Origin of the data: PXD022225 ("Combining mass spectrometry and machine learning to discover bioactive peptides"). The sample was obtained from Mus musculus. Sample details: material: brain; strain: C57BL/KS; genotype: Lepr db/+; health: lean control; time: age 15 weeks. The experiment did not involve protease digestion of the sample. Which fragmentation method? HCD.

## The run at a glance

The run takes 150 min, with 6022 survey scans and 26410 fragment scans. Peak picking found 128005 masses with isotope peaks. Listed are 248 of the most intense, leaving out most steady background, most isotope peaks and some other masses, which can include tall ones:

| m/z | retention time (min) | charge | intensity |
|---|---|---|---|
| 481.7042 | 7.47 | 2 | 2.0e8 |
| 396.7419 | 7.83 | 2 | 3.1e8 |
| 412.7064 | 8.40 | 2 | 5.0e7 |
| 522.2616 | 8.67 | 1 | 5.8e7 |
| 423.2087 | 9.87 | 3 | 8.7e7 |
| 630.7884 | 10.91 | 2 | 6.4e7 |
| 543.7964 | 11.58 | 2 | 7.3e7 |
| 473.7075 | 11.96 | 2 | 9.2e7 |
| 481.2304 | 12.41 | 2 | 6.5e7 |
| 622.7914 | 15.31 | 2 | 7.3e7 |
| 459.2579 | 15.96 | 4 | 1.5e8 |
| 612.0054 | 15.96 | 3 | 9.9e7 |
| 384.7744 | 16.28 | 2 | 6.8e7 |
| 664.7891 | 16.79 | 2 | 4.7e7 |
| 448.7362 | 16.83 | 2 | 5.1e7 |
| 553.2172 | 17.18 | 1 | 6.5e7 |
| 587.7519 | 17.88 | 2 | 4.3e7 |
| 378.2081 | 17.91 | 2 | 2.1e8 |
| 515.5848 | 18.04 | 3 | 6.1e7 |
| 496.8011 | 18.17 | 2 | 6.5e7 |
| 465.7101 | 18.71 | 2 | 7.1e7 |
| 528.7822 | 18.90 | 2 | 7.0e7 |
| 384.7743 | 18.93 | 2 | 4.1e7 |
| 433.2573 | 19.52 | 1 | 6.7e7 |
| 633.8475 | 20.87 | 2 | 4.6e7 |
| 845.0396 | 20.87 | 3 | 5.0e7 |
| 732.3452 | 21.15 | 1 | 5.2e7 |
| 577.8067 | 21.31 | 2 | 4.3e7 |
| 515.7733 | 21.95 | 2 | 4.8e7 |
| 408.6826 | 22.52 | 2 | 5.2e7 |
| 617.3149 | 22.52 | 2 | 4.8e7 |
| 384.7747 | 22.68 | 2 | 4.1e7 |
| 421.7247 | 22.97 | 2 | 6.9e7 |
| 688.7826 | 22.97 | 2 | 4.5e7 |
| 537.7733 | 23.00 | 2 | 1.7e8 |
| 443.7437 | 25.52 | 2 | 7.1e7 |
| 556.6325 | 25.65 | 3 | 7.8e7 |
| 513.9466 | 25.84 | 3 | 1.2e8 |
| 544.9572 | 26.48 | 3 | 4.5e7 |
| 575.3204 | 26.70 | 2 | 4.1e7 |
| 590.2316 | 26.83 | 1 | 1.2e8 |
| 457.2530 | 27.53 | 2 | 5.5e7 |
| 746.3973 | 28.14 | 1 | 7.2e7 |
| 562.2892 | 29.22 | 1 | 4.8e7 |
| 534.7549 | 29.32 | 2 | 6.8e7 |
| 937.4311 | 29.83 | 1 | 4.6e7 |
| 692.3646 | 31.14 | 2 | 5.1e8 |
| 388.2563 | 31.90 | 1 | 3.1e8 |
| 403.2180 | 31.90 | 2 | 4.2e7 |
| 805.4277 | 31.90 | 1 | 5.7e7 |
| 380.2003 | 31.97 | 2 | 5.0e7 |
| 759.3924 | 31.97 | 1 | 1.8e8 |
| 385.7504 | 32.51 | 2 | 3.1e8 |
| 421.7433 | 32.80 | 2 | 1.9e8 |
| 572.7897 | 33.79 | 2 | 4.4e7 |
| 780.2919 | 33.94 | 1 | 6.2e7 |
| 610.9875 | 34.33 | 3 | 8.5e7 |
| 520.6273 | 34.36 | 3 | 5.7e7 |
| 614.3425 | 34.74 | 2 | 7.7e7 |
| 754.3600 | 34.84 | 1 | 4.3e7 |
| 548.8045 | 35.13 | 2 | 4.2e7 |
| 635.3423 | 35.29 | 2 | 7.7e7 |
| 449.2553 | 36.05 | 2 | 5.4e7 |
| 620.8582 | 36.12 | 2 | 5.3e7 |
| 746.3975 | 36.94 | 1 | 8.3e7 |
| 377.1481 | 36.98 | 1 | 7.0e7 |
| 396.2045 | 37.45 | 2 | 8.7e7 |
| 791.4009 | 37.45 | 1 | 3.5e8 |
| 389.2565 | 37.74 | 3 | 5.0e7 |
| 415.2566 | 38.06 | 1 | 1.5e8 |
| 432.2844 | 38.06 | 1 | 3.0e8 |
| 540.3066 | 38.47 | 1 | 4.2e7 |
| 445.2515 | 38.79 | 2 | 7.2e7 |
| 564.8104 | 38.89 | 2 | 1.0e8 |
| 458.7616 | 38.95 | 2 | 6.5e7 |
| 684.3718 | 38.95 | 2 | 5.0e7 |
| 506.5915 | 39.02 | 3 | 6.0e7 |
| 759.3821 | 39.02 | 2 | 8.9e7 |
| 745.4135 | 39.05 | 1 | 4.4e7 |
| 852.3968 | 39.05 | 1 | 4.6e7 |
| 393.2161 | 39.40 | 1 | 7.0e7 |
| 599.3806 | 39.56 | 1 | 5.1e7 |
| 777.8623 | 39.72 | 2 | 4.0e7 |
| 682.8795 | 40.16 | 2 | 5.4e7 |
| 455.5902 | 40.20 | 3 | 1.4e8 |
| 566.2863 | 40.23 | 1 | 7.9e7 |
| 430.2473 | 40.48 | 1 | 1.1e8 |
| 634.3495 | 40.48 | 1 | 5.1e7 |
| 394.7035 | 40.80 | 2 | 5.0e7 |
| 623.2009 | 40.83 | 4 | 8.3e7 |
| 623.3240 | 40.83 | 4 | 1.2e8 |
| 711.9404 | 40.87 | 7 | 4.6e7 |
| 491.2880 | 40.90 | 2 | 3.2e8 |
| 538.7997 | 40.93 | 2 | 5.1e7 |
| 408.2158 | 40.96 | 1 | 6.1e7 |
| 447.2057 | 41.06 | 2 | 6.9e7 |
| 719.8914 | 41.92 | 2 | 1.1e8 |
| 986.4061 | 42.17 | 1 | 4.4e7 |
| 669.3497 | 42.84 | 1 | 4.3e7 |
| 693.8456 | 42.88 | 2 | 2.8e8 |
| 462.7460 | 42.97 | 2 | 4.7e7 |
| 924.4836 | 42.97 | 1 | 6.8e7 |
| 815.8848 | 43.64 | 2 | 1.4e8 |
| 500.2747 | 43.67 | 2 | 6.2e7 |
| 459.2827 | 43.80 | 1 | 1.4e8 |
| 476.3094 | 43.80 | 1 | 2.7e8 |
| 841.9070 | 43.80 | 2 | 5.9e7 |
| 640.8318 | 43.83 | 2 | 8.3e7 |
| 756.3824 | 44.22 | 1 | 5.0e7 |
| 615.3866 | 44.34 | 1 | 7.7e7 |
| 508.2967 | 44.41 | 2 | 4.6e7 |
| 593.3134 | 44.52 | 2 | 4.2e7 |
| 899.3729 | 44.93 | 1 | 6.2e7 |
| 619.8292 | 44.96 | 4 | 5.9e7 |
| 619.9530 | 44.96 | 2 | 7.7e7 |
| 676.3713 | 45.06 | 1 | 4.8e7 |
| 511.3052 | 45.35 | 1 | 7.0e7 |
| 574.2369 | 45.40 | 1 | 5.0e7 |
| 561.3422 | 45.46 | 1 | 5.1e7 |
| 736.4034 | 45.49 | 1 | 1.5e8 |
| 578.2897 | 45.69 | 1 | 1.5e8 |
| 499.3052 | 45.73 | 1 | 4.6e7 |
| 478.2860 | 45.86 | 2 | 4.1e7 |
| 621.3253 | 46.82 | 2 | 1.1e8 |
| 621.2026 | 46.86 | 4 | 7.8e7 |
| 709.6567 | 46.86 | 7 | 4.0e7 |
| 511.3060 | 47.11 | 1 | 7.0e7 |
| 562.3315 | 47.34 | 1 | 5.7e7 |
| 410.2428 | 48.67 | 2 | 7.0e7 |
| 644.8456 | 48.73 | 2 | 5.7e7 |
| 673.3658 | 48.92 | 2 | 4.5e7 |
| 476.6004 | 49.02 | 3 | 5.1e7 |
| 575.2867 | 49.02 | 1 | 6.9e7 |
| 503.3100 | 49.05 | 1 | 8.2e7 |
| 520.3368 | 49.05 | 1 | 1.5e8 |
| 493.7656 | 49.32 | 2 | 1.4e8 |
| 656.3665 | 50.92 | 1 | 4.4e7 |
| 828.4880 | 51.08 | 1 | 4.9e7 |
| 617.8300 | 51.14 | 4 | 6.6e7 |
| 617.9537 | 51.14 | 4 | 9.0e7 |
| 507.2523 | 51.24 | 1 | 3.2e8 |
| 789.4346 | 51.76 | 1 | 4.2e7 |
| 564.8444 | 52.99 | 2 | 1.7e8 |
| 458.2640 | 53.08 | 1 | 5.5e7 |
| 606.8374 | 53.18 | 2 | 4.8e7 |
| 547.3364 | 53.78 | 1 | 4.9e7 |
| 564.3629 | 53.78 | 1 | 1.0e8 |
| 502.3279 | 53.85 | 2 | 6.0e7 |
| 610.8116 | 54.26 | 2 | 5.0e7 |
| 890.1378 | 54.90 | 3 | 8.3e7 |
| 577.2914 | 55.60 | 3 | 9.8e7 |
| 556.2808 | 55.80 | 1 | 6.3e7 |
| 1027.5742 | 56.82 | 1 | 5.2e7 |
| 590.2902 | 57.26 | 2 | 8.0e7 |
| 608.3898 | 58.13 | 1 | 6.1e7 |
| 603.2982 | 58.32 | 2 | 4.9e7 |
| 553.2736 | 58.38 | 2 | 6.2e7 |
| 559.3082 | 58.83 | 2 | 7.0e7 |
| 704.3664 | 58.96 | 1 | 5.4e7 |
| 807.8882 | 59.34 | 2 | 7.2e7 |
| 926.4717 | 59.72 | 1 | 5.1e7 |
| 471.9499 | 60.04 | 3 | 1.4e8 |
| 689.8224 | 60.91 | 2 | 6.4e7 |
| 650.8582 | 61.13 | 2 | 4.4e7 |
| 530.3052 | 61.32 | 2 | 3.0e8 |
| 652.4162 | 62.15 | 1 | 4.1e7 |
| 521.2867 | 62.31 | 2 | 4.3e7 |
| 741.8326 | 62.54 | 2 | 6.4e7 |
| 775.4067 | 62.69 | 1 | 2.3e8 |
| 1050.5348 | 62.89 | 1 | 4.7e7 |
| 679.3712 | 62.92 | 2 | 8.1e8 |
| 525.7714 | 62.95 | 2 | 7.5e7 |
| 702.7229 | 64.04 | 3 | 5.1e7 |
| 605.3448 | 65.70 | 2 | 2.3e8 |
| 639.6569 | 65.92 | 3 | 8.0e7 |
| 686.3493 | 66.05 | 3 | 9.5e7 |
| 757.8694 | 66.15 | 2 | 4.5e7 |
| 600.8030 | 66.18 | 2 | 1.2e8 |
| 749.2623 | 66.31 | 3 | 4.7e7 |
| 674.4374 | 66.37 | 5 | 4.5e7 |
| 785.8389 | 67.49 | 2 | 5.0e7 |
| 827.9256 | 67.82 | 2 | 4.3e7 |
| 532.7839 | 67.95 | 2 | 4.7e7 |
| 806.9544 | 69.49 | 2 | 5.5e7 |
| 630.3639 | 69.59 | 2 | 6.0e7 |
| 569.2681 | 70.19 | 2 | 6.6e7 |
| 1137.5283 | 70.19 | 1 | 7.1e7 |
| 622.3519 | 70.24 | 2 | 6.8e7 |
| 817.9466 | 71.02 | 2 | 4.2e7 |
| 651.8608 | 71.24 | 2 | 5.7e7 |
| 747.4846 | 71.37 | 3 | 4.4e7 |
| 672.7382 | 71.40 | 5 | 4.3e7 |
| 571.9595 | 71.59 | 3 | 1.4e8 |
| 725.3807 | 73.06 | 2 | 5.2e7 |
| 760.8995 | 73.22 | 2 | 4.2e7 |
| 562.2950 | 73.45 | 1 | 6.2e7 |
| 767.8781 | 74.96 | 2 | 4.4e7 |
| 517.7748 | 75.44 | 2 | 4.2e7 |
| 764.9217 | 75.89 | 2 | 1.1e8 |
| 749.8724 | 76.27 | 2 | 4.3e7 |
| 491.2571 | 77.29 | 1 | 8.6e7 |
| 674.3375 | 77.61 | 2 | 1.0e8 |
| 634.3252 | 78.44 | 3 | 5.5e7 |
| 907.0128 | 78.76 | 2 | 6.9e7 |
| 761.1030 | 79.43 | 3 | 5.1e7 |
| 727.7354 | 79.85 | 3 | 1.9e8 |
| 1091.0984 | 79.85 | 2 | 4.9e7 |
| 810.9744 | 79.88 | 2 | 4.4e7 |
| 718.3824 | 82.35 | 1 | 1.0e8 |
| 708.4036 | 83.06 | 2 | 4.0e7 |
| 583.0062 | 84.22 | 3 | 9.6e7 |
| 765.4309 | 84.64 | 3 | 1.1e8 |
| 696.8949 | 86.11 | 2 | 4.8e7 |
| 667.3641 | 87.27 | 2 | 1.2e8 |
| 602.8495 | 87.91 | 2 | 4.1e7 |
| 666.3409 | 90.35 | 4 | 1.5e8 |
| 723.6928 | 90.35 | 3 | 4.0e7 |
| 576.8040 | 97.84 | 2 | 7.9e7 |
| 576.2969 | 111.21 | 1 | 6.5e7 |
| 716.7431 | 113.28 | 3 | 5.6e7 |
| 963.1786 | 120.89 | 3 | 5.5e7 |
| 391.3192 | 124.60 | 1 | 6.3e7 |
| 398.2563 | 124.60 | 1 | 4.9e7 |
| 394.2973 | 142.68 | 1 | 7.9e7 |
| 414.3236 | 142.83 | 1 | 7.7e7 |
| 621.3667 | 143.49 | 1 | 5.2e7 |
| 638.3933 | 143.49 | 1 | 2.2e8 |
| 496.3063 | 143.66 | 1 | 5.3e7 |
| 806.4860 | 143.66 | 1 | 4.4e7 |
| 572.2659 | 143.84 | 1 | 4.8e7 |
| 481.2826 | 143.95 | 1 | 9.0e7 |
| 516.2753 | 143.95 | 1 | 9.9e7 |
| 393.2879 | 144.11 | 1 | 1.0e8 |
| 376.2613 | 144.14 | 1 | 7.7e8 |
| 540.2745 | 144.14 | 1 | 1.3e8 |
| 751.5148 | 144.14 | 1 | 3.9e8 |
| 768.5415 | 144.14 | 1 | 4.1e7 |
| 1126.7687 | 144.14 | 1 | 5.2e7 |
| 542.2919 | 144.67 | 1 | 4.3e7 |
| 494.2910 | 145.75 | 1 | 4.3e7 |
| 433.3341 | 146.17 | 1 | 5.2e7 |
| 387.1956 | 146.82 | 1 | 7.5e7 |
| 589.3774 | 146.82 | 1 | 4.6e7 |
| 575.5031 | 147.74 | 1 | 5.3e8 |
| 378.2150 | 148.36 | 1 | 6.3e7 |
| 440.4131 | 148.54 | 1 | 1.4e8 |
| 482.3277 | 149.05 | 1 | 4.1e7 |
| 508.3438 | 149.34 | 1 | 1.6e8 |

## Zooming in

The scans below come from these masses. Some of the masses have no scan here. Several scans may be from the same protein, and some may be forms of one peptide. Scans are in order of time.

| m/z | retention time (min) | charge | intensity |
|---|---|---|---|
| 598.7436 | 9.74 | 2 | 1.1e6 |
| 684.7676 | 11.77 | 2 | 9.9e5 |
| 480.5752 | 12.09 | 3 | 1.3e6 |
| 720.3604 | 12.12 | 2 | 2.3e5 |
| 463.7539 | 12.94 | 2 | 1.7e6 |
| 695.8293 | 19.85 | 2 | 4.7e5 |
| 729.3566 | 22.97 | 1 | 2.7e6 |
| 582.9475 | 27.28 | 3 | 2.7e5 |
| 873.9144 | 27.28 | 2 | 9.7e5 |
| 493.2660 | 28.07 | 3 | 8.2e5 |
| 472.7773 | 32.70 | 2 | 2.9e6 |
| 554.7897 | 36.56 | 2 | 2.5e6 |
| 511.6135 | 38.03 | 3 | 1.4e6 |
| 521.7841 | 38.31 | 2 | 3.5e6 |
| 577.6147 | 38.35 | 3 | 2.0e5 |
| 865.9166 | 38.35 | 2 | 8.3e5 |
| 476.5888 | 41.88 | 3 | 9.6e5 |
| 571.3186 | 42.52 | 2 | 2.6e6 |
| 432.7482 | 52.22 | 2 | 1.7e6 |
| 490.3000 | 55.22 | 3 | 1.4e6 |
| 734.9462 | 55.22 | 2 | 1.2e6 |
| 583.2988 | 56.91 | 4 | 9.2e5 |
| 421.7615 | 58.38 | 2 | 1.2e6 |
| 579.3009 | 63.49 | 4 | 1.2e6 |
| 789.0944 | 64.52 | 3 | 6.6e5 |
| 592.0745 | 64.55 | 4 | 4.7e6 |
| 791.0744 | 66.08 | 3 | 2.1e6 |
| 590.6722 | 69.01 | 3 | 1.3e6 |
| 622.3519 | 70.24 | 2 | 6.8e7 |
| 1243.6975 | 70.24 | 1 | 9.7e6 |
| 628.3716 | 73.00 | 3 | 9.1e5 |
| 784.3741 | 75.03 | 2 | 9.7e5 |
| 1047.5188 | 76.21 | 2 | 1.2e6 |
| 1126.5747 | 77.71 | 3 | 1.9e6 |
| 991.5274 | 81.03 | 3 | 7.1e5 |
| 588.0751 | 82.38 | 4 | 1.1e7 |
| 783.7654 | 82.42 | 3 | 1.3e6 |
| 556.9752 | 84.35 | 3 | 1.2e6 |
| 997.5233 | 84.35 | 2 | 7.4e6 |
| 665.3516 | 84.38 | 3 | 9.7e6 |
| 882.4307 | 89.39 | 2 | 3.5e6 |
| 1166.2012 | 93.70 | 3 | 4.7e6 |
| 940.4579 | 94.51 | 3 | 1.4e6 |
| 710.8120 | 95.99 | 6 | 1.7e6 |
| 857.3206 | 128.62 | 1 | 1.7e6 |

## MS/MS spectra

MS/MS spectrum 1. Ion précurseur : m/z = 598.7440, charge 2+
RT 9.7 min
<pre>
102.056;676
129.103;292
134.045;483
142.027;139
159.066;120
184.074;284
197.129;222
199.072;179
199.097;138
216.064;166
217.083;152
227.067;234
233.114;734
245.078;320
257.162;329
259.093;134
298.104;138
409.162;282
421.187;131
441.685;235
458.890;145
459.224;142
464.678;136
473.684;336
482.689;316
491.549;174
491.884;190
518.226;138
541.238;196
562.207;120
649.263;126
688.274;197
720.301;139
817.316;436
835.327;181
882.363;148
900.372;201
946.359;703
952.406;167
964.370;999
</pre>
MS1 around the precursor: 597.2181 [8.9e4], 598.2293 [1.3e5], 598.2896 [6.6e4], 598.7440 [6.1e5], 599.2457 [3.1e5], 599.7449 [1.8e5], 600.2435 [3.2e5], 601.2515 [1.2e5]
Proposed sequence: EDASRM(+15.99)EEVD (prob. 0.90)
Source protein: Heat shock protein HSP 90-beta (Hsp90ab1, P11499)
Ion assignments:
y1: 134.045
y2: 233.114
y8: 952.406
b2: 245.078
b7: 835.327
b8: 964.370
b8++: 482.689
b2-H2O: 227.067
b3-H2O: 298.104
b5-H2O: 541.238
b6-H2O: 688.274
b7-H2O: 817.316
b7-H2O++: 409.162
b8-CH4SO: 900.372
b8-H2O: 946.359
b8-H2O++: 473.684
a1: 102.056
a2: 217.083
int(EE): 259.093

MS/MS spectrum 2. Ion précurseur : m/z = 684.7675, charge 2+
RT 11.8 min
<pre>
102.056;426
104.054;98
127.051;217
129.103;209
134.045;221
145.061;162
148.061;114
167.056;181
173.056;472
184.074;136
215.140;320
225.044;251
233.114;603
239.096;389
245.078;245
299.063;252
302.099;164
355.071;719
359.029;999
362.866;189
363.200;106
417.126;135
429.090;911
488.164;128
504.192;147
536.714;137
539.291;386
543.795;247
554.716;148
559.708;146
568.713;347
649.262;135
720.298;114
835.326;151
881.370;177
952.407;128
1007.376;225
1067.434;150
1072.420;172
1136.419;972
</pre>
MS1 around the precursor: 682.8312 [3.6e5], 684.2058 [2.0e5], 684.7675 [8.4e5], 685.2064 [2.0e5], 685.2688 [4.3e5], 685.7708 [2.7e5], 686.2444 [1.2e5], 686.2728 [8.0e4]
Against scan 1, this peptide measures about 172.05 Da heavier. Shared peaks include that scan's y1, y2 and y8. Shifted by that mass, divided by the ion's charge: scan 1's b2 to 417.126 (b4 here), b7 to 1007.376 (b9 here), b8 to 1136.419 (b10 here), b8++ to 568.713 (b10++ here).
Proposed sequence: GDEDASRM(+15.99)EEVD (prob. 0.99)
Source protein: Heat shock protein HSP 90-beta (Hsp90ab1, P11499)
Ion assignments:
y1: 134.045
y2: 233.114
y7: 881.370
y8: 952.407
y9: 1067.434
b2: 173.056
b3: 302.099
b4: 417.126
b5: 488.164
b9: 1007.376
b9++: 504.192
b10: 1136.419
b10++: 568.713
b10-CH4SO: 1072.420
b10-H2O++: 559.708
a2: 145.061
immonium E: 102.056
immonium M: 104.054

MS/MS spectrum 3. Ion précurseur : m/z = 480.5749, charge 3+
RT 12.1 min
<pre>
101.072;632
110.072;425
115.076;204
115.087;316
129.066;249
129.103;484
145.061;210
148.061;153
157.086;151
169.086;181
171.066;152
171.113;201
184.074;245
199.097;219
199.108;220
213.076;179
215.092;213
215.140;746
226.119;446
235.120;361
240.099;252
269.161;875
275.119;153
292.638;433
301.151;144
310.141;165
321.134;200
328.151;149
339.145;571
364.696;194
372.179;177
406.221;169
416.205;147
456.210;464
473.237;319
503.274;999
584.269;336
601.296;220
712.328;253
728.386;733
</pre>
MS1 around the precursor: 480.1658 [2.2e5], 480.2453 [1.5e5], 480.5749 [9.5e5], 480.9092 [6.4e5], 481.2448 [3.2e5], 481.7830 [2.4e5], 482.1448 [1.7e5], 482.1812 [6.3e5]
Proposed sequence: PTEQQQPQPHHI (prob. 0.99)
Source protein: LIM and SH3 domain protein 1 (Lasp1, Q61792)
Ion assignments:
y2: 269.161
y3: 406.221
y4: 503.274
y6: 728.386
y6++: 364.696
b2: 199.108
b3: 328.151
b4: 456.210
b5: 584.269
b6: 712.328
b3-H2O: 310.141
a2: 171.113
int(QP): 226.119
int(PH): 235.120
int(PHH): 372.179
immonium Q: 101.072
immonium H: 110.072

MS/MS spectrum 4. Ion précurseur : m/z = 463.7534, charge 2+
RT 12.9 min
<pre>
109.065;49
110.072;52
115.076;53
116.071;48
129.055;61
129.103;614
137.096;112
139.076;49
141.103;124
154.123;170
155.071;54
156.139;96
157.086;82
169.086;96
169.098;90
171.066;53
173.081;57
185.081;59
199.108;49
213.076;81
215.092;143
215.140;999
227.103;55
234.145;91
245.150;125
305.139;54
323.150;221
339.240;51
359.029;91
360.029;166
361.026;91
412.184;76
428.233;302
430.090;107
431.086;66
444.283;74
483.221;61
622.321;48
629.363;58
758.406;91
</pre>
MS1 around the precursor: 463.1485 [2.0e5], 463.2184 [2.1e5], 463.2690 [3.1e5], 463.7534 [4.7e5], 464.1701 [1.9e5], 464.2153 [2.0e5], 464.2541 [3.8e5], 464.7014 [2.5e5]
Proposed sequence: APENAPLKS (prob. 0.99)
Source protein: Cofilin-1 (Cfl1, P18760)
Ion assignments:
y2: 234.145
y4: 444.283
y6: 629.363
y7: 758.406
y8++: 428.233
b2: 169.098
b4: 412.184
b5: 483.221
a2: 141.103

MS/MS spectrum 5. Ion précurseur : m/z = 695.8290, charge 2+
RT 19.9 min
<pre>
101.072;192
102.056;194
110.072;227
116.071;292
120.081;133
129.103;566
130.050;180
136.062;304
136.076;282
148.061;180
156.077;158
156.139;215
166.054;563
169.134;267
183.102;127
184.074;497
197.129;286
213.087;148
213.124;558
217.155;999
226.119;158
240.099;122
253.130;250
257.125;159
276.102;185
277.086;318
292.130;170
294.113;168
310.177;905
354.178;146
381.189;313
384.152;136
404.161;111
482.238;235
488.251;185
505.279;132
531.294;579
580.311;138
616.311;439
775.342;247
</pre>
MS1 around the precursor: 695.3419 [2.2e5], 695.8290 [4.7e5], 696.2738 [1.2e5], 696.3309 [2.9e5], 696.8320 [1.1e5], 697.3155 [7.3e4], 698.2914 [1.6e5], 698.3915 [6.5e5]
Proposed sequence: PVYQQPQQQQM(+15.99) (prob. 0.99)
Source protein: LIM and SH3 domain protein 1 (Lasp1, Q61792)
Ion assignments:
y1: 166.054
y2: 294.113
y6: 775.342
b2: 197.129
b4: 488.251
b5: 616.311
y1-CH4SO: 102.056
y2-H2O: 276.102
y2-NH3: 277.086
y3-H2O: 404.161
a2: 169.134
int(QQP): 354.178
int(QQPQ): 482.238
immonium Q: 101.072
immonium Y: 136.076

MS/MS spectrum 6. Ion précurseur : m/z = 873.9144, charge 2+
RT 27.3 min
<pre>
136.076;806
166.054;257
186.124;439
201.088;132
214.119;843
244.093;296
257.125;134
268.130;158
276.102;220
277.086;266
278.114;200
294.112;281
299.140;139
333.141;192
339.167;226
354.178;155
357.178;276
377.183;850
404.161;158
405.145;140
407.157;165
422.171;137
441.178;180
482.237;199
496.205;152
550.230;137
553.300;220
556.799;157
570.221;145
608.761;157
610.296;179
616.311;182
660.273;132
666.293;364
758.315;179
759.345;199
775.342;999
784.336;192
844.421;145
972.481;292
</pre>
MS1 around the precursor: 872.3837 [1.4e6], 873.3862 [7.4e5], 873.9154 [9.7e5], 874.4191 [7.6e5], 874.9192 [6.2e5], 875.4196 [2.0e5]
Compared with scan 5, the neutral mass is about 356.17 Da heavier. The peaks in common include scan 5's y1, y2 and y6. Shifted by that mass: scan 5's b2 to 553.300 (b6 here), b4 to 844.421 (b8 here), b5 to 972.481 (b9 here).
Proposed sequence: PTSAPVYQQPQQQQM(+15.99) (prob. 0.99)
Source protein: LIM and SH3 domain protein 1 (Lasp1, Q61792)
Ion assignments:
y1: 166.054
y2: 294.112
y3: 422.171
y4: 550.230
y6: 775.342
b4: 357.178
b6: 553.300
b8: 844.421
b9: 972.481
y2-H2O: 276.102
y2-NH3: 277.086
y3-H2O: 404.161
y3-NH3: 405.145
y6-NH3: 758.315
b3-H2O: 268.130
b4-H2O: 339.167
int(QQ): 257.125
int(QQP): 354.178
int(QQPQ): 482.237
int(PQQQQ): 610.296
int(PVYQQ): 616.311
immonium Y: 136.076

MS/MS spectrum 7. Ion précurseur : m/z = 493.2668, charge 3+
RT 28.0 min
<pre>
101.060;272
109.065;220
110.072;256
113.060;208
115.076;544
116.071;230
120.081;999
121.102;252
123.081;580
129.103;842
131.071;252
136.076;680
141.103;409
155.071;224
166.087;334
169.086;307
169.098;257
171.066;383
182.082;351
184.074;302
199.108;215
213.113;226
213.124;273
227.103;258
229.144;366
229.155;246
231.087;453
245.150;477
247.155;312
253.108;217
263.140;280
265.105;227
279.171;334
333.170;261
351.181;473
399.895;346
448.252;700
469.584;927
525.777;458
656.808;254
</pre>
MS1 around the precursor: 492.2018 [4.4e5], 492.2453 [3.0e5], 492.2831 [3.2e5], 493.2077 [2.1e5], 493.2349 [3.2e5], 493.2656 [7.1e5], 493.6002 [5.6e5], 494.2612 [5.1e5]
Proposed sequence: APENAPLKSKM(+15.99)IY (prob. 0.60) / something unlisted (prob. 0.40)
Source protein: Cofilin-1 (Cfl1, P18760), if the peptide is right
Ion assignments:
y1: 182.082
y12+++: 469.584
b2: 169.098
a2: 141.103
immonium Y: 136.076

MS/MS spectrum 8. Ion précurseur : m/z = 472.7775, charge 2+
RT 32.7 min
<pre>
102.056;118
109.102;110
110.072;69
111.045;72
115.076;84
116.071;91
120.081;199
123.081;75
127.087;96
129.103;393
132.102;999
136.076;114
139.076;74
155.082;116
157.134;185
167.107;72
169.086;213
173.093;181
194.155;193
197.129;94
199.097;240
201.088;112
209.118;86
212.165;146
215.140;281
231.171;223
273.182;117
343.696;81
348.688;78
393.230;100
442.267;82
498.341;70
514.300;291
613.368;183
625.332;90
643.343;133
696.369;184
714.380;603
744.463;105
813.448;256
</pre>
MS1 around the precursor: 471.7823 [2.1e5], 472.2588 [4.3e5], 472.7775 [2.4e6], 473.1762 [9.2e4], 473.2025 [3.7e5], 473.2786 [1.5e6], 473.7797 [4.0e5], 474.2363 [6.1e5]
Proposed sequence: AEKLGGSAVI (prob. 0.90)
Source protein: Cofilin-1 (Cfl1, P18760)
Ion assignments:
y1: 132.102
y2: 231.171
y8: 744.463
b2: 201.088
b4: 442.267
b7: 643.343
b8: 714.380
b9: 813.448
b7-H2O: 625.332
b8-H2O: 696.369
b8-H2O++: 348.688
a2: 173.093
immonium E: 102.056

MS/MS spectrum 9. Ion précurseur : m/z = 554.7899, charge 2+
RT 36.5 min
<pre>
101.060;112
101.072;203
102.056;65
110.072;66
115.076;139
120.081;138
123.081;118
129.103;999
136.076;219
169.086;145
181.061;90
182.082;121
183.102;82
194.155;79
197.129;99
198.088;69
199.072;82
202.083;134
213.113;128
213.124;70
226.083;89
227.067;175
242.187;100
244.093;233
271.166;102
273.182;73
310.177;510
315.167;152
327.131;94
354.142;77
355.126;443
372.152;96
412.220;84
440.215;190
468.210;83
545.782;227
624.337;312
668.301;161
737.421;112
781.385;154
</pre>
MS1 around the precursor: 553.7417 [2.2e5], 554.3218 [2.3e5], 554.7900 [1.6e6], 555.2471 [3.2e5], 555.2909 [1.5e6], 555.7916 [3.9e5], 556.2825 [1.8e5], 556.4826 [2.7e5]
Proposed sequence: QDQISNIKY (prob. 0.99)
Source protein: LIM and SH3 domain protein 1 (Lasp1, Q61792)
Ion assignments:
y1: 182.082
y2: 310.177
y5: 624.337
y6: 737.421
b2: 244.093
b3: 372.152
b2-H2O: 226.083
b2-NH3: 227.067
b3-H2O: 354.142
b3-NH3: 355.126
b4-NH3: 468.210
b6-H2O: 668.301
b7-H2O: 781.385
a1: 101.072
precursor-H2O++: 545.782
int(SN): 202.083
int(IK): 242.187
int(ISN): 315.167
immonium Y: 136.076

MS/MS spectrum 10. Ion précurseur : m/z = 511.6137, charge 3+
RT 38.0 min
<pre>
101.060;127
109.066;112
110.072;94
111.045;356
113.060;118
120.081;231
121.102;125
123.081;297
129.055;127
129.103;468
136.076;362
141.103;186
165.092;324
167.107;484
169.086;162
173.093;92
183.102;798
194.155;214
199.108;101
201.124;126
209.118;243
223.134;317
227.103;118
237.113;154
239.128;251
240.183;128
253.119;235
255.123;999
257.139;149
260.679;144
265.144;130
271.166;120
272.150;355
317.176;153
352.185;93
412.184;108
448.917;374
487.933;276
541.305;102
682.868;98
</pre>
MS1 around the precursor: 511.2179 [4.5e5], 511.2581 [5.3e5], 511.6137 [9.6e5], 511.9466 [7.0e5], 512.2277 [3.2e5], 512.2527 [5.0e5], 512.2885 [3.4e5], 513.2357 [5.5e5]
Proposed sequence: APENAPLKSKMIYA (prob. 0.60) / something unlisted (prob. 0.40)
Source protein: Cofilin-1 (Cfl1, P18760), if the peptide is right
Ion assignments:
y2: 253.119
y12++: 682.868
y13+++: 487.933
b4: 412.184
a2: 141.103
immonium Y: 136.076

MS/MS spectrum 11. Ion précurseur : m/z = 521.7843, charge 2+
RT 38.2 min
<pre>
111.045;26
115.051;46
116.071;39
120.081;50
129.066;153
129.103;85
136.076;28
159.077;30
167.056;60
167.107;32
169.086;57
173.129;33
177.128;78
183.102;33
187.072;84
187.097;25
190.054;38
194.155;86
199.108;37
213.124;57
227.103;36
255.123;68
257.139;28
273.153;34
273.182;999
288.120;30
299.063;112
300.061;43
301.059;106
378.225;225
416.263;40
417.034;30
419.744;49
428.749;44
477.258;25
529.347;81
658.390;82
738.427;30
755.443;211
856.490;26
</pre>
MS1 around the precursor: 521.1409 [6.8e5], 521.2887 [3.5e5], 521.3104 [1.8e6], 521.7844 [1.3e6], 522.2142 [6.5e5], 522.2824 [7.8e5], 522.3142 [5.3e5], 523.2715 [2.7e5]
Proposed sequence: ADTPELQRI (prob. 0.99)
Source protein: LIM and SH3 domain protein 1 (Lasp1, Q61792)
Ion assignments:
y3: 416.263
y4: 529.347
y5: 658.390
y6: 755.443
y6++: 378.225
y7: 856.490
y7++: 428.749
b2: 187.072
b3: 288.120
y7-H2O++: 419.744
y8-H2O++: 477.258
a2: 159.077

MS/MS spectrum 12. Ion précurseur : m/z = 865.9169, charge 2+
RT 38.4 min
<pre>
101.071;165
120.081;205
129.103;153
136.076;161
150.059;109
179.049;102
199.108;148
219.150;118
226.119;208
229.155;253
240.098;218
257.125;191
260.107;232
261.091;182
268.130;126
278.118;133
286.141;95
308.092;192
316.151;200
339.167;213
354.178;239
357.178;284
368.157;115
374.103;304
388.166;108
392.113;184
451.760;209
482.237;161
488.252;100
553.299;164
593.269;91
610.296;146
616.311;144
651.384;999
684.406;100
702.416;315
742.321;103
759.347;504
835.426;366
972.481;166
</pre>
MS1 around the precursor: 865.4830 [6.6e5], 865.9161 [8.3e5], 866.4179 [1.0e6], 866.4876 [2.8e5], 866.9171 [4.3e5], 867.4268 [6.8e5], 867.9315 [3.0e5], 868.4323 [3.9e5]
Against scan 6, this peptide measures about 15.99 Da lighter. Recurring here: scan 6's b4, b6 and b9. Shifted by that mass: that scan's y1 to 150.059, y2 to 278.118, y6 to 759.347.
Proposed sequence: PTSAPVYQQPQQQQM (prob. 0.99)
Source protein: LIM and SH3 domain protein 1 (Lasp1, Q61792)
Ion assignments:
y1: 150.059
y2: 278.118
y6: 759.347
b2: 199.108
b3: 286.141
b4: 357.178
b6: 553.299
b9: 972.481
y2-H2O: 260.107
y2-NH3: 261.091
y3-H2O: 388.166
y6-NH3: 742.321
b3-H2O: 268.130
b4-H2O: 339.167
int(QQP): 354.178
int(QQPQ): 482.237
int(PVYQ): 488.252
int(PQQQQ): 610.296
int(PVYQQ): 616.311
immonium Q: 101.071
immonium Y: 136.076

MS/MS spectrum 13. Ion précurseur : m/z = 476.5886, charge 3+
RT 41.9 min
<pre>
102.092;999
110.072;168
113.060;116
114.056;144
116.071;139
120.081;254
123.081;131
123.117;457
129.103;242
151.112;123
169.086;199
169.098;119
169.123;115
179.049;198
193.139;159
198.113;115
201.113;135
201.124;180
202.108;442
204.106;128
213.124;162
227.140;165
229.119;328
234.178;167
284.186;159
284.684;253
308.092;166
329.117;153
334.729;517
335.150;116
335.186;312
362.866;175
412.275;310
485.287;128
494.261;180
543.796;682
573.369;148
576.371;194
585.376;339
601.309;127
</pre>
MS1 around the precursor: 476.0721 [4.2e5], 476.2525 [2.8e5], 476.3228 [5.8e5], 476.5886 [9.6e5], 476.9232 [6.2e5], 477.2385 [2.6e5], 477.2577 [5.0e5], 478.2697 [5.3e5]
Proposed sequence: (+42.01)-ALDPAEQHLRHV (prob. 0.90)
Source protein: COX assembly mitochondrial protein homolog (Cmc1, Q9CPZ8)
Ion assignments:
y9++: 543.796
y9+++: 362.866
y10++: 601.309
b1: 114.056
b2: 227.140
immonium H: 110.072

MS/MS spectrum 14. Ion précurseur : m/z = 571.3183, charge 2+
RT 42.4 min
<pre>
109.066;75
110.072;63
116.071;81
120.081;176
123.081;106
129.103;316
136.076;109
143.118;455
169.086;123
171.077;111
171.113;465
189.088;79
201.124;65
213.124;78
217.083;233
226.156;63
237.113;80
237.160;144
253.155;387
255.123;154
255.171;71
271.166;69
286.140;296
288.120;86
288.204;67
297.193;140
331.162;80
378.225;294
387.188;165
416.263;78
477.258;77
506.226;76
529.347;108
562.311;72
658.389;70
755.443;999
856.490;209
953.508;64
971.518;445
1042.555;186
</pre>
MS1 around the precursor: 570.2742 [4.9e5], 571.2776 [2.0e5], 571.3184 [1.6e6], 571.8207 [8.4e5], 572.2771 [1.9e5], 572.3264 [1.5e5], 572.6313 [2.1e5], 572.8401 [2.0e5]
Compared with scan 11, the neutral mass is about 99.07 Da heavier. Shared peaks include that scan's y3, y4, y5, y6, y6++ and y7. Shifted by that mass: that scan's b2 to 286.140 (b3 here), b3 to 387.188 (b4 here).
Proposed sequence: VADTPELQRI (prob. 0.99)
Source protein: LIM and SH3 domain protein 1 (Lasp1, Q61792)
Ion assignments:
y2: 288.204
y3: 416.263
y4: 529.347
y5: 658.389
y6: 755.443
y6++: 378.225
y7: 856.490
y8: 971.518
y9: 1042.555
b2: 171.113
b3: 286.140
b4: 387.188
y8-H2O: 953.508
y8-H2O++: 477.258
a2: 143.118
precursor-H2O++: 562.311
int(DT-CO): 189.088
int(DT): 217.083
int(ADT): 288.120

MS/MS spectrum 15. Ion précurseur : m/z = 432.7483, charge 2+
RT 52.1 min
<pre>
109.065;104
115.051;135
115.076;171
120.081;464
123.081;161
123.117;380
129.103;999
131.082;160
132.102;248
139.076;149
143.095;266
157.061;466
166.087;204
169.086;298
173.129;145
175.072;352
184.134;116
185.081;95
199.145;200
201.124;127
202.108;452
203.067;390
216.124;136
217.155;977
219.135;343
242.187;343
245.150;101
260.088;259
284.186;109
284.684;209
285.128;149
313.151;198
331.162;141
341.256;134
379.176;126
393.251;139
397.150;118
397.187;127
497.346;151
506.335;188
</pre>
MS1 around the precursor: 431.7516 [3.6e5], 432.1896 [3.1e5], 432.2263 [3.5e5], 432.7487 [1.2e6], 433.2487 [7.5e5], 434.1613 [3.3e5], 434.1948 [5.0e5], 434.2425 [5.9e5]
Proposed sequence: SDGVIKVF (prob. 0.98)
Source protein: Cofilin-1 (Cfl1, P18760)
Ion assignments:
y1: 166.087
y3: 393.251
y4: 506.335
b2: 203.067
b3: 260.088
a2: 175.072
immonium F: 120.081

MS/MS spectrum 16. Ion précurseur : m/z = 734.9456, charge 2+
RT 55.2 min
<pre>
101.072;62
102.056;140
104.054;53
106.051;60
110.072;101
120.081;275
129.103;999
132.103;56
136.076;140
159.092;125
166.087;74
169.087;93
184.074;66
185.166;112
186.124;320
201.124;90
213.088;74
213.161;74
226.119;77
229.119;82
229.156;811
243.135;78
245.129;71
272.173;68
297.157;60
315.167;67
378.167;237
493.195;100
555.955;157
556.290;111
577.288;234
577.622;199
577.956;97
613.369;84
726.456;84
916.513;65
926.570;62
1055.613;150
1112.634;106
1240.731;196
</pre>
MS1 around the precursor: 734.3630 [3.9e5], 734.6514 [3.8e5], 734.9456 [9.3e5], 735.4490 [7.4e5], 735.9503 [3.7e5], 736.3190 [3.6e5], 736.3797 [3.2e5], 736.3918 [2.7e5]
Proposed sequence: KLGGSAVISLEGKPL (prob. 0.99)
Source protein: Cofilin-1 (Cfl1, P18760)
Ion assignments:
y1: 132.103
y2: 229.156
b7: 613.369
b8: 726.456
b10: 926.570
b11: 1055.613
b12: 1112.634
b13: 1240.731
int(EGK-H2O): 297.157
int(EGK): 315.167
immonium E: 102.056

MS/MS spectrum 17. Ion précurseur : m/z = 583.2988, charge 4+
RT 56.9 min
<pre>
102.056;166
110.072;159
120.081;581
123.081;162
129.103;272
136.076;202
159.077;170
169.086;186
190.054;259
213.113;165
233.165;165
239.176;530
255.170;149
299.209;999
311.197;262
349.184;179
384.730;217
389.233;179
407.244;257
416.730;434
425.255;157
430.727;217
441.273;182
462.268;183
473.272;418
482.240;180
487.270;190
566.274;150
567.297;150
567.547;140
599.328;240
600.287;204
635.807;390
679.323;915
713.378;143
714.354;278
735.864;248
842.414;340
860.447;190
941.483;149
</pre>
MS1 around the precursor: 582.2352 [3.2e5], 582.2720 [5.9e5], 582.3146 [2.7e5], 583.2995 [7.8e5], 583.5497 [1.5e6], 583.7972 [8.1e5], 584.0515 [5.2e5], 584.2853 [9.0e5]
Proposed sequence: (+42.01)-M(+15.99)KRAPAFLSAEEVQDHLRSS (prob. 0.99)
Source protein: Ketimine reductase mu-crystallin (Crym, O54983)
Ion assignments:
y3: 349.184
y4: 462.268
y5: 599.328
y6: 714.354
y7: 842.414
y8: 941.483
y10++: 600.287
y11++: 635.807
y12++: 679.323
y13++: 735.864
b1: 190.054
b6: 713.378
b7: 860.447
b7++: 430.727
b8++: 487.270
precursor-CH4SO++++: 567.297
int(SA): 159.077
immonium E: 102.056
immonium H: 110.072
immonium F: 120.081
precursor-CH4SO++++ isotope: 567.547

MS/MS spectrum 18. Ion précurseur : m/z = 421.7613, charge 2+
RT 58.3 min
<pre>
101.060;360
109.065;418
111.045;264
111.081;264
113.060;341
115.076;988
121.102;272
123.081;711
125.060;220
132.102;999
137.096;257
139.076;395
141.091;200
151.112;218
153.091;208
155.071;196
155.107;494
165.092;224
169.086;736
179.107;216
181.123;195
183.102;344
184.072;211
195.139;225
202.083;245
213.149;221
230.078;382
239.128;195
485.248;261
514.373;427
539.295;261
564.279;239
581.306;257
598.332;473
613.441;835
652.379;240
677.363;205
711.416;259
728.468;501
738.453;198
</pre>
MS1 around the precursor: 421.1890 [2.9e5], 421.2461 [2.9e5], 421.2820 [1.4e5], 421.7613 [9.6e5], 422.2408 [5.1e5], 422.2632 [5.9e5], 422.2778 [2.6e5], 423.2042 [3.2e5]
Proposed sequence: NDVRLLL (prob. 0.90)
Ion assignments:
y1: 132.102
y4: 514.373
y5: 613.441
y6: 728.468
b2: 230.078
b4: 485.248
b5: 598.332
b6: 711.416
b5-NH3: 581.306
a2: 202.083

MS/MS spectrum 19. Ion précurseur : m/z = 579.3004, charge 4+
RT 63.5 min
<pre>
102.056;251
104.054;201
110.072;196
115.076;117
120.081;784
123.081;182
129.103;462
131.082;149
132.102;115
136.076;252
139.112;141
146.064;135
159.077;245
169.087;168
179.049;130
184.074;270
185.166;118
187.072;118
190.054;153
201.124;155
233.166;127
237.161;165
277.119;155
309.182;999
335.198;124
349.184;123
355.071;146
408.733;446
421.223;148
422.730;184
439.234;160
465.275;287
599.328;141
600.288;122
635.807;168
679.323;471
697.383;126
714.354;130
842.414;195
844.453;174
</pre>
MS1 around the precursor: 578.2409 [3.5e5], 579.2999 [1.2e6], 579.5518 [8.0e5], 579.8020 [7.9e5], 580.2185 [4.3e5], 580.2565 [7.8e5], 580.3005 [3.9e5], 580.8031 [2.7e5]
Relative to scan 17, the neutral mass is about 15.99 Da lighter. Shared peaks include that scan's y3, y5, y6, y7, y10++, y11++ and y12++. Moved by the same mass, divided by the ion's charge: that scan's b6 to 697.383, b7 to 844.453, b7++ to 422.730.
Proposed sequence: (+42.01)-MKRAPAFLSAEEVQDHLRSS (prob. 0.90)
Source protein: Ketimine reductase mu-crystallin (Crym, O54983)
Ion assignments:
y3: 349.184
y5: 599.328
y6: 714.354
y7: 842.414
y10++: 600.288
y11++: 635.807
y12++: 679.323
b6: 697.383
b7: 844.453
b7++: 422.730
a1: 146.064
immonium E: 102.056
immonium M: 104.054
immonium H: 110.072
immonium F: 120.081

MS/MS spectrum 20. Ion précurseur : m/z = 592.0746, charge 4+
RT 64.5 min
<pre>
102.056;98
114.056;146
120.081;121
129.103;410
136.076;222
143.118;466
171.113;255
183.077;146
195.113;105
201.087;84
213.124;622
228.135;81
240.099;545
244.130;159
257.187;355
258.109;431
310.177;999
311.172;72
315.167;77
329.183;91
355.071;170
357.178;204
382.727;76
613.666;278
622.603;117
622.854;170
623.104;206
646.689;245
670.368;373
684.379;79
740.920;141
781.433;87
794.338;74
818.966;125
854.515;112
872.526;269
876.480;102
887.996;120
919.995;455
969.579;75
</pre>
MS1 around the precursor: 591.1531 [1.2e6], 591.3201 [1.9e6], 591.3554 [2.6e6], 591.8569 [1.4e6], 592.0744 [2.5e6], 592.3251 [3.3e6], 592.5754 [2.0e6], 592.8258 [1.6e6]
Proposed sequence: (+42.01)-ASGVAVSDGVIKVFNDM(+15.99)KVRKS (prob. 0.99)
Source protein: Cofilin-1 (Cfl1, P18760)
Ion assignments:
y6++: 382.727
y11++: 684.379
y12++: 740.920
y14++: 818.966
y15++: 876.480
y16++: 919.995
y16+++: 613.666
y17+++: 646.689
y18+++: 670.368
b1: 114.056
b2: 201.087
b3: 258.109
b4: 357.178
y16-CH4SO++: 887.996
b2-H2O: 183.077
b3-H2O: 240.099
a4: 329.183
int(VA-CO): 143.118
int(VA): 171.113
int(GVA): 228.135
int(SGV): 244.130
int(SGVA): 315.167
immonium F: 120.081

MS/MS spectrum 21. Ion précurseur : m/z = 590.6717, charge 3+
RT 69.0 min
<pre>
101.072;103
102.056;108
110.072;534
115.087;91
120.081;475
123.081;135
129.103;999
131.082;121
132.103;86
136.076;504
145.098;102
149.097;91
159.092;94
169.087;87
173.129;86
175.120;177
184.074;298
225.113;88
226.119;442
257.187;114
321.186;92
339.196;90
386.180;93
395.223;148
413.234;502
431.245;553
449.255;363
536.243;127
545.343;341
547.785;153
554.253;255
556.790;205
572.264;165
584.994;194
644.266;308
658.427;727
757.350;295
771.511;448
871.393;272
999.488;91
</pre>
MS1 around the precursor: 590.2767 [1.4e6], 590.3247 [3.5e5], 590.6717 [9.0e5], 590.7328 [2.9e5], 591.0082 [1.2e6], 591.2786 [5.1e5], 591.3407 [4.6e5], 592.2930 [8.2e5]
Proposed sequence: RNDEELNKLLGRVTI (prob. 0.99)
Source protein: Histone H2A type 1-B (H2ac4, C0HKE1) (or a close relative)
Ion assignments:
y1: 132.103
y5: 545.343
y6: 658.427
y7: 771.511
b3: 386.180
b5: 644.266
b6: 757.350
b7: 871.393
b8: 999.488
b9++: 556.790
b9-H2O++: 547.785
precursor-NH3+++: 584.994
immonium E: 102.056

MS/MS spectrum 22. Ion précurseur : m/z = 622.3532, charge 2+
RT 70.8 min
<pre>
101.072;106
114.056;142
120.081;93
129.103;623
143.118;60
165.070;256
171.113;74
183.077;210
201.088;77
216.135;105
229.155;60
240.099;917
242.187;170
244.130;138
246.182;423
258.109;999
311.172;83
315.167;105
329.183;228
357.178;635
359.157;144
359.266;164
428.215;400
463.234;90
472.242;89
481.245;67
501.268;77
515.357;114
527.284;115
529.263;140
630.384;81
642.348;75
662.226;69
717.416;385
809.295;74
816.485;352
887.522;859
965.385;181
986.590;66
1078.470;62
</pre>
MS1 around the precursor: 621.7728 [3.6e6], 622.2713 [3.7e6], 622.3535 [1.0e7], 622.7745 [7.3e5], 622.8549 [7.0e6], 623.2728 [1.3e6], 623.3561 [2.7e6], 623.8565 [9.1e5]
Compared with scan 20, this peptide measures about 1121.58 Da lighter. Recurring here: scan 20's b1, b2, b3 and b4.
Proposed sequence: (+42.01)-ASGVAVSDGVIKV (prob. 0.99)
Source protein: Cofilin-1 (Cfl1, P18760)
Ion assignments:
y2: 246.182
y3: 359.266
y5: 515.357
y6: 630.384
y7: 717.416
y8: 816.485
y9: 887.522
y10: 986.590
b1: 114.056
b2: 201.088
b3: 258.109
b4: 357.178
b5: 428.215
b6: 527.284
y2-NH3: 229.155
b2-H2O: 183.077
b3-H2O: 240.099
a4: 329.183
int(VA-CO): 143.118
int(VA): 171.113
int(IK): 242.187
int(SGV): 244.130
int(SGVA): 315.167
int(VSDG): 359.157

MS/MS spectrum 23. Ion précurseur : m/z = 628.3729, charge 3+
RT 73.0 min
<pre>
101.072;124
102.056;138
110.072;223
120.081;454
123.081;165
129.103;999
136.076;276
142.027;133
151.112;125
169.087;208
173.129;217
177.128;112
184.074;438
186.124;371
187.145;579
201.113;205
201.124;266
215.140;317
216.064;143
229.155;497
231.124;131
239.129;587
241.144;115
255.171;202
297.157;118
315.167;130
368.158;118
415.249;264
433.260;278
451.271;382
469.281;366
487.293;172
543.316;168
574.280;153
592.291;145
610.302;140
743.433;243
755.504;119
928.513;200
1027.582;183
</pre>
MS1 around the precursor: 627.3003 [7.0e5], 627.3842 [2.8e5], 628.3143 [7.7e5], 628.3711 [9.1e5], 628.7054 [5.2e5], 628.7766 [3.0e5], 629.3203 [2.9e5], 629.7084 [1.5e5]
Proposed sequence: TLAEKLGGSAVISLEGKPL (prob. 0.90)
Source protein: Cofilin-1 (Cfl1, P18760)
Ion assignments:
y2: 229.155
y7: 743.433
b2: 215.140
b5: 543.316
b10: 928.513
b11: 1027.582
a2: 187.145
int(EGK-H2O): 297.157
int(EGK): 315.167
immonium E: 102.056

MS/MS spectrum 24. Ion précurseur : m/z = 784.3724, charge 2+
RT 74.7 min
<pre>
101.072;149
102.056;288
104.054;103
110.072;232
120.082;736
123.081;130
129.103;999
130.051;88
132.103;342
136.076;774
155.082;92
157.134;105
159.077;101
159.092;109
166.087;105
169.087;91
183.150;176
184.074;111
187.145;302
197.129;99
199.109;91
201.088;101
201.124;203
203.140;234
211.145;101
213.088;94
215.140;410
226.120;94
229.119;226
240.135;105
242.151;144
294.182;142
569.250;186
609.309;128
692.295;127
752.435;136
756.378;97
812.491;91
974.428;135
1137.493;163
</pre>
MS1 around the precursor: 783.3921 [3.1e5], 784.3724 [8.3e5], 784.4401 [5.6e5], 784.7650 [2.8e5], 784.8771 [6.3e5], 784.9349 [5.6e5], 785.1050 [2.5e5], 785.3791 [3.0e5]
Proposed sequence: TGDTGM(+15.99)LPANYVEAI (prob. 0.90)
Source protein: LIM and SH3 domain protein 1 (Lasp1, Q61792)
Ion assignments:
y1: 132.103
y2: 203.140
b2: 159.077
b7: 692.295
b10: 974.428
b11: 1137.493
immonium E: 102.056
immonium M: 104.054
immonium Y: 136.076

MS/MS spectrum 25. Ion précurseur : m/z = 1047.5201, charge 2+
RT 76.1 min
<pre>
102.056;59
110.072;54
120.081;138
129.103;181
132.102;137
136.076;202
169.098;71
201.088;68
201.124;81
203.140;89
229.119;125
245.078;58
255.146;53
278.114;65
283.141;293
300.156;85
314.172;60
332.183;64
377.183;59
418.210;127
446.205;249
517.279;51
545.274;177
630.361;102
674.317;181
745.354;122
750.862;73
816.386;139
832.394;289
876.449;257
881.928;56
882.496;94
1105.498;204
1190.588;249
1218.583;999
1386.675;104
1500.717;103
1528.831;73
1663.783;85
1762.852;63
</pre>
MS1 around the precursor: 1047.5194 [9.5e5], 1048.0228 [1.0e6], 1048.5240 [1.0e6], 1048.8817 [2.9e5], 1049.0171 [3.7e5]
Relative to scan 24, the neutral mass is about 526.30 Da heavier. Recurring here: scan 24's y1 and y2. Moved by the same mass: scan 24's b7 to 1218.583 (b12 here), b10 to 1500.717 (b15 here), b11 to 1663.783 (b16 here).
Proposed sequence: GTVERTGDTGMLPANYVEAI (prob. 0.90)
Source protein: LIM and SH3 domain protein 1 (Lasp1, Q61792)
Ion assignments:
y1: 132.102
y2: 203.140
y3: 332.183
y8: 876.449
b8: 816.386
b11: 1105.498
b12: 1218.583
b14: 1386.675
b15: 1500.717
b15++: 750.862
b16: 1663.783
b16++: 832.394
b17: 1762.852
b17++: 881.928
y3-H2O: 314.172
a12: 1190.588
int(PA): 169.098
int(EA): 201.088
int(TV): 201.124
int(VE): 229.119
int(NY): 278.114
int(PAN): 283.141
int(VEA): 300.156
int(NYV): 377.183
int(PANY): 446.205
int(PANYV): 545.274
int(PANYVE): 674.317
immonium E: 102.056
immonium Y: 136.076

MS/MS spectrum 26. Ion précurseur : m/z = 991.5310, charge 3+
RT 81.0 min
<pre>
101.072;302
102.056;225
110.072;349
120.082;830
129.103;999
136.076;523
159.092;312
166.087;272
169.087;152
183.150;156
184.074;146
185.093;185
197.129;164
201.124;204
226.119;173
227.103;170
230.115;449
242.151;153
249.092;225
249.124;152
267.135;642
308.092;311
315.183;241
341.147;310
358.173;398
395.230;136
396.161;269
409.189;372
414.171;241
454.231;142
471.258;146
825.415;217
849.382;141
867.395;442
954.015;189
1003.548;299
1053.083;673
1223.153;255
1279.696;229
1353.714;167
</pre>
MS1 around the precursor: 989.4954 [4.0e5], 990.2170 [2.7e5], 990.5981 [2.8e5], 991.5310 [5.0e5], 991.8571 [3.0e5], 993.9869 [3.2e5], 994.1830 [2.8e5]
Proposed sequence: unassigned

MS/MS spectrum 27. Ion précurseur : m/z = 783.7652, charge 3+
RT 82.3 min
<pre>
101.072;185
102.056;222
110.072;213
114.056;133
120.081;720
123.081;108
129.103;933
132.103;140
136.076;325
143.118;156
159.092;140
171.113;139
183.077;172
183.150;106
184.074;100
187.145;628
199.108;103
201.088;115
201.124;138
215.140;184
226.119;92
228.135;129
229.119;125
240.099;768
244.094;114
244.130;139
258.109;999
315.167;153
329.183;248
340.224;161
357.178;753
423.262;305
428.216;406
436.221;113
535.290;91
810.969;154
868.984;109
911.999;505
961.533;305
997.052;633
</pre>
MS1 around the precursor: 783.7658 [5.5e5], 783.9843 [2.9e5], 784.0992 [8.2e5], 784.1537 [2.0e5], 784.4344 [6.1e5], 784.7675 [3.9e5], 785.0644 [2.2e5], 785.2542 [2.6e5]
Against scan 20, the neutral mass is about 16.00 Da lighter. Recurring here: scan 20's b1, b2, b3 and b4. Shifted by that mass, divided by the ion's charge: that scan's y14++ to 810.969, y16++ to 911.999.
Proposed sequence: (+42.01)-ASGVAVSDGVIKVFNDMKVRKS (prob. 0.90)
Source protein: Cofilin-1 (Cfl1, P18760)
Ion assignments:
y14++: 810.969
y16++: 911.999
y17++: 961.533
y18++: 997.052
b1: 114.056
b2: 201.088
b3: 258.109
b4: 357.178
b5: 428.216
b2-H2O: 183.077
b3-H2O: 240.099
a4: 329.183
int(VA-CO): 143.118
int(VA): 171.113
int(SGV-H2O): 226.119
int(GVA): 228.135
int(SGV): 244.130
int(SGVA): 315.167
immonium F: 120.081

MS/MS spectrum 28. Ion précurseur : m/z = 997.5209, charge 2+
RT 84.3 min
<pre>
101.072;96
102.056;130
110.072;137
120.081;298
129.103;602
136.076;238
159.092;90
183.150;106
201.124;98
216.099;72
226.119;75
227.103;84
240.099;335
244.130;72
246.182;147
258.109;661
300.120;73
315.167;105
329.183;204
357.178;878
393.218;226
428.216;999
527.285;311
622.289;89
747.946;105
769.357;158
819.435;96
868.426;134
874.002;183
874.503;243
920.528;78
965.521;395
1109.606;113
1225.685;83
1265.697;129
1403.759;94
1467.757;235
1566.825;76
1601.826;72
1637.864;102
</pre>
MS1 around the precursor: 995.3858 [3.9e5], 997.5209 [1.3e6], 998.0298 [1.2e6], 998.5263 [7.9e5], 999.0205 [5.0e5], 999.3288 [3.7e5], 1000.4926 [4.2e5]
Compared with scan 27, this peptide measures about 355.25 Da lighter. Shared peaks include that scan's b3, b4 and b5. Moved by the same mass, divided by the ion's charge: that scan's y18++ to 819.435 (y15++ here).
Proposed sequence: (+42.01)-ASGVAVSDGVIKVFNDM(+15.99)KV (prob. 0.99)
Source protein: Cofilin-1 (Cfl1, P18760)
Ion assignments:
y2: 246.182
y3: 393.218
y5: 622.289
y6: 769.357
y7: 868.426
y9: 1109.606
y11: 1265.697
y13: 1467.757
y14: 1566.825
y15: 1637.864
y15++: 819.435
b3: 258.109
b4: 357.178
b5: 428.216
b6: 527.285
b13: 1225.685
b16: 1601.826
y13-CH4SO: 1403.759
b3-H2O: 240.099
a4: 329.183
precursor-CH4SO++: 965.521
int(SGV-H2O): 226.119
int(SGV): 244.130
int(SGVA): 315.167
immonium F: 120.081

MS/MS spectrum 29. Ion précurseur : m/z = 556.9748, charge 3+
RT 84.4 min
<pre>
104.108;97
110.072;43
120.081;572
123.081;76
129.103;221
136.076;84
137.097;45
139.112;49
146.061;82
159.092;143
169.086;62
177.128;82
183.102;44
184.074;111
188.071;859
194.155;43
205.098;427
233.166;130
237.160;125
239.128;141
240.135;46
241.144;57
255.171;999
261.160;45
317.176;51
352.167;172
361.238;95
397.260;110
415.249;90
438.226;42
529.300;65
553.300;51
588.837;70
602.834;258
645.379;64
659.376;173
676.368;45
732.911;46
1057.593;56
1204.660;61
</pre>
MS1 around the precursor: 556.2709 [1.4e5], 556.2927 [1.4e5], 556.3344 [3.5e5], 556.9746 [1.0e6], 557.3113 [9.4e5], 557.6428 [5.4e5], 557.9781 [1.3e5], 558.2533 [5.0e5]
Proposed sequence: KESKKEDLVFIFW (prob. 0.90)
Source protein: Cofilin-1 (Cfl1, P18760) (or a close relative)
Ion assignments:
y1: 205.098
y2: 352.167
b9: 1057.593
b9++: 529.300
b10: 1204.660
b10++: 602.834
b11++: 659.376
b12++: 732.911
b2-H2O: 240.135
immonium F: 120.081
immonium W: 159.092

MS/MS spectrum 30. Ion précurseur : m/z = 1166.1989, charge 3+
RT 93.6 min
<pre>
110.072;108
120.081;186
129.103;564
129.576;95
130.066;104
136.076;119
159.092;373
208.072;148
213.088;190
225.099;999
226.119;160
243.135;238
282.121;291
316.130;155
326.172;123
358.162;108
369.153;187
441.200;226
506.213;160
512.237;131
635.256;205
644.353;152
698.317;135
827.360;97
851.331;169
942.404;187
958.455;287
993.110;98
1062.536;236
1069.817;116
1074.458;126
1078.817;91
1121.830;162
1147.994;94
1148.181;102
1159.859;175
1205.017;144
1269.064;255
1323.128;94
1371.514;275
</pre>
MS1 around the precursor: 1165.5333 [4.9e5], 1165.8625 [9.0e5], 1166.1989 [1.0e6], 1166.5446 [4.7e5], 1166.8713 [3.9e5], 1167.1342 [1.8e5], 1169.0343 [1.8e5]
Proposed sequence: unassigned

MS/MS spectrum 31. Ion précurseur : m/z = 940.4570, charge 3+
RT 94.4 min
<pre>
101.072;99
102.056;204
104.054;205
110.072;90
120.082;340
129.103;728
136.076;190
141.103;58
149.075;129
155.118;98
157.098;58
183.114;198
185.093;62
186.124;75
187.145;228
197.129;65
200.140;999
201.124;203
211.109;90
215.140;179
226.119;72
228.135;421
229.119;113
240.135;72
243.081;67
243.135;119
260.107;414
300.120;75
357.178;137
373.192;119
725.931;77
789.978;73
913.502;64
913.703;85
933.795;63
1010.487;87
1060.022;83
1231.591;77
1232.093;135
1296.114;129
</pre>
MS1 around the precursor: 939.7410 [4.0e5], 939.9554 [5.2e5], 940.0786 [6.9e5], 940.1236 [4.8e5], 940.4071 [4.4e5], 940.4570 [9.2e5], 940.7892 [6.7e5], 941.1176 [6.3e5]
Proposed sequence: no reliable match

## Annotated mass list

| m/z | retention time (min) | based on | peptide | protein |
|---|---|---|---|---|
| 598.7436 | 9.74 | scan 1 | EDASRM(+15.99)EEVD | Hsp90ab1 |
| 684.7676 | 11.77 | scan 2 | GDEDASRM(+15.99)EEVD | Hsp90ab1 |
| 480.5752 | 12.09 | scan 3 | PTEQQQPQPHHI | Lasp1 |
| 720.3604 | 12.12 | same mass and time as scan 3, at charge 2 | PTEQQQPQPHHI | Lasp1 |
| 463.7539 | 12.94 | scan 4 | APENAPLKS | Cfl1 |
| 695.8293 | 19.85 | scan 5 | PVYQQPQQQQM(+15.99) | Lasp1 |
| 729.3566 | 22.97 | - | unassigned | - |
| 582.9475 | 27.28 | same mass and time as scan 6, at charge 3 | PTSAPVYQQPQQQQM(+15.99) | Lasp1 |
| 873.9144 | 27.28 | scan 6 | PTSAPVYQQPQQQQM(+15.99) | Lasp1 |
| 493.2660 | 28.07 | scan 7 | APENAPLKSKM(+15.99)IY (uncertain) | Cfl1, if the peptide is right |
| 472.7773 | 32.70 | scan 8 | AEKLGGSAVI | Cfl1 |
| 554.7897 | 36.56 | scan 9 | QDQISNIKY | Lasp1 |
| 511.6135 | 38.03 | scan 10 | APENAPLKSKMIYA (uncertain) | Cfl1, if the peptide is right |
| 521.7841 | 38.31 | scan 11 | ADTPELQRI | Lasp1 |
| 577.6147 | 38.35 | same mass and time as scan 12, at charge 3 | PTSAPVYQQPQQQQM | Lasp1 |
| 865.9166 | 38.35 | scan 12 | PTSAPVYQQPQQQQM | Lasp1 |
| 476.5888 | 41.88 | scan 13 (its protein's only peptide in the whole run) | (+42.01)-ALDPAEQHLRHV | Cmc1 (rests on one peptide) |
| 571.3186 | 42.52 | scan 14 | VADTPELQRI | Lasp1 |
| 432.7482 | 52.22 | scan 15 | SDGVIKVF | Cfl1 |
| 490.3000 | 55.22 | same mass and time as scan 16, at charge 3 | KLGGSAVISLEGKPL | Cfl1 |
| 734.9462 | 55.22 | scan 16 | KLGGSAVISLEGKPL | Cfl1 |
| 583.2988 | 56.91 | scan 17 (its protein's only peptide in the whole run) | (+42.01)-M(+15.99)KRAPAFLSAEEVQDHLRSS | Crym (rests on one peptide) |
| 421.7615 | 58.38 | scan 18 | NDVRLLL | - |
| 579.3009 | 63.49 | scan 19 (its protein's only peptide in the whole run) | (+42.01)-MKRAPAFLSAEEVQDHLRSS | Crym (rests on one peptide) |
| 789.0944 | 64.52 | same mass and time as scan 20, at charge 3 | (+42.01)-ASGVAVSDGVIKVFNDM(+15.99)KVRKS | Cfl1 |
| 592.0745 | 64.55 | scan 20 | (+42.01)-ASGVAVSDGVIKVFNDM(+15.99)KVRKS | Cfl1 |
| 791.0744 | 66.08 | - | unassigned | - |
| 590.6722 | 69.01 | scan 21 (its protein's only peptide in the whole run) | RNDEELNKLLGRVTI | H2ac4 (or a close relative) (rests on one peptide) |
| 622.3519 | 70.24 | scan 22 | (+42.01)-ASGVAVSDGVIKV | Cfl1 |
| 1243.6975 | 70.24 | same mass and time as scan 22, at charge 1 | (+42.01)-ASGVAVSDGVIKV | Cfl1 |
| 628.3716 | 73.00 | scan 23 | TLAEKLGGSAVISLEGKPL | Cfl1 |
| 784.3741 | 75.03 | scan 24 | TGDTGM(+15.99)LPANYVEAI | Lasp1 |
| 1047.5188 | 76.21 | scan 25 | GTVERTGDTGMLPANYVEAI | Lasp1 |
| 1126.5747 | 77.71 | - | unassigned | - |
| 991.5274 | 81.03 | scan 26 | unassigned | - |
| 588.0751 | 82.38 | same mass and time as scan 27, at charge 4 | (+42.01)-ASGVAVSDGVIKVFNDMKVRKS | Cfl1 |
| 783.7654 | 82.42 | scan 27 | (+42.01)-ASGVAVSDGVIKVFNDMKVRKS | Cfl1 |
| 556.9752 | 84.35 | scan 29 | KESKKEDLVFIFW | Cfl1 (or a close relative) |
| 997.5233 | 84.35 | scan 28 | (+42.01)-ASGVAVSDGVIKVFNDM(+15.99)KV | Cfl1 |
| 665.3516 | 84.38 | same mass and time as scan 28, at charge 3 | (+42.01)-ASGVAVSDGVIKVFNDM(+15.99)KV | Cfl1 |
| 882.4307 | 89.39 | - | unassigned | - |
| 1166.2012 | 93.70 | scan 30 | unassigned | - |
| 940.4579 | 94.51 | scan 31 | unassigned | - |
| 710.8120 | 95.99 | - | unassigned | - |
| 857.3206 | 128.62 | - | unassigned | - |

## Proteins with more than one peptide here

- Scans 1 and 2: 2 peptides of Heat shock protein HSP 90-beta (Hsp90ab1, P11499). These scans cover residues 713-724 of its 724 residues.
- Scans 3, 5, 6, 9, 11, 12, 14, 24 and 25: 8 peptides of LIM and SH3 domain protein 1 (Lasp1, Q61792). These scans cover residues 101-110, 114-122, 155-181 and 244-263 of its 263 residues.
- Scans 4, 8, 15, 16, 20, 22, 23, 27, 28 and 29: 9 peptides of Cofilin-1 (Cfl1, P18760). These scans cover residues 2-23, 92-113 and 148-166 of its 166 residues. 1 of the peptides could also come from a close relative. Scans 7 and 10 may belong here too.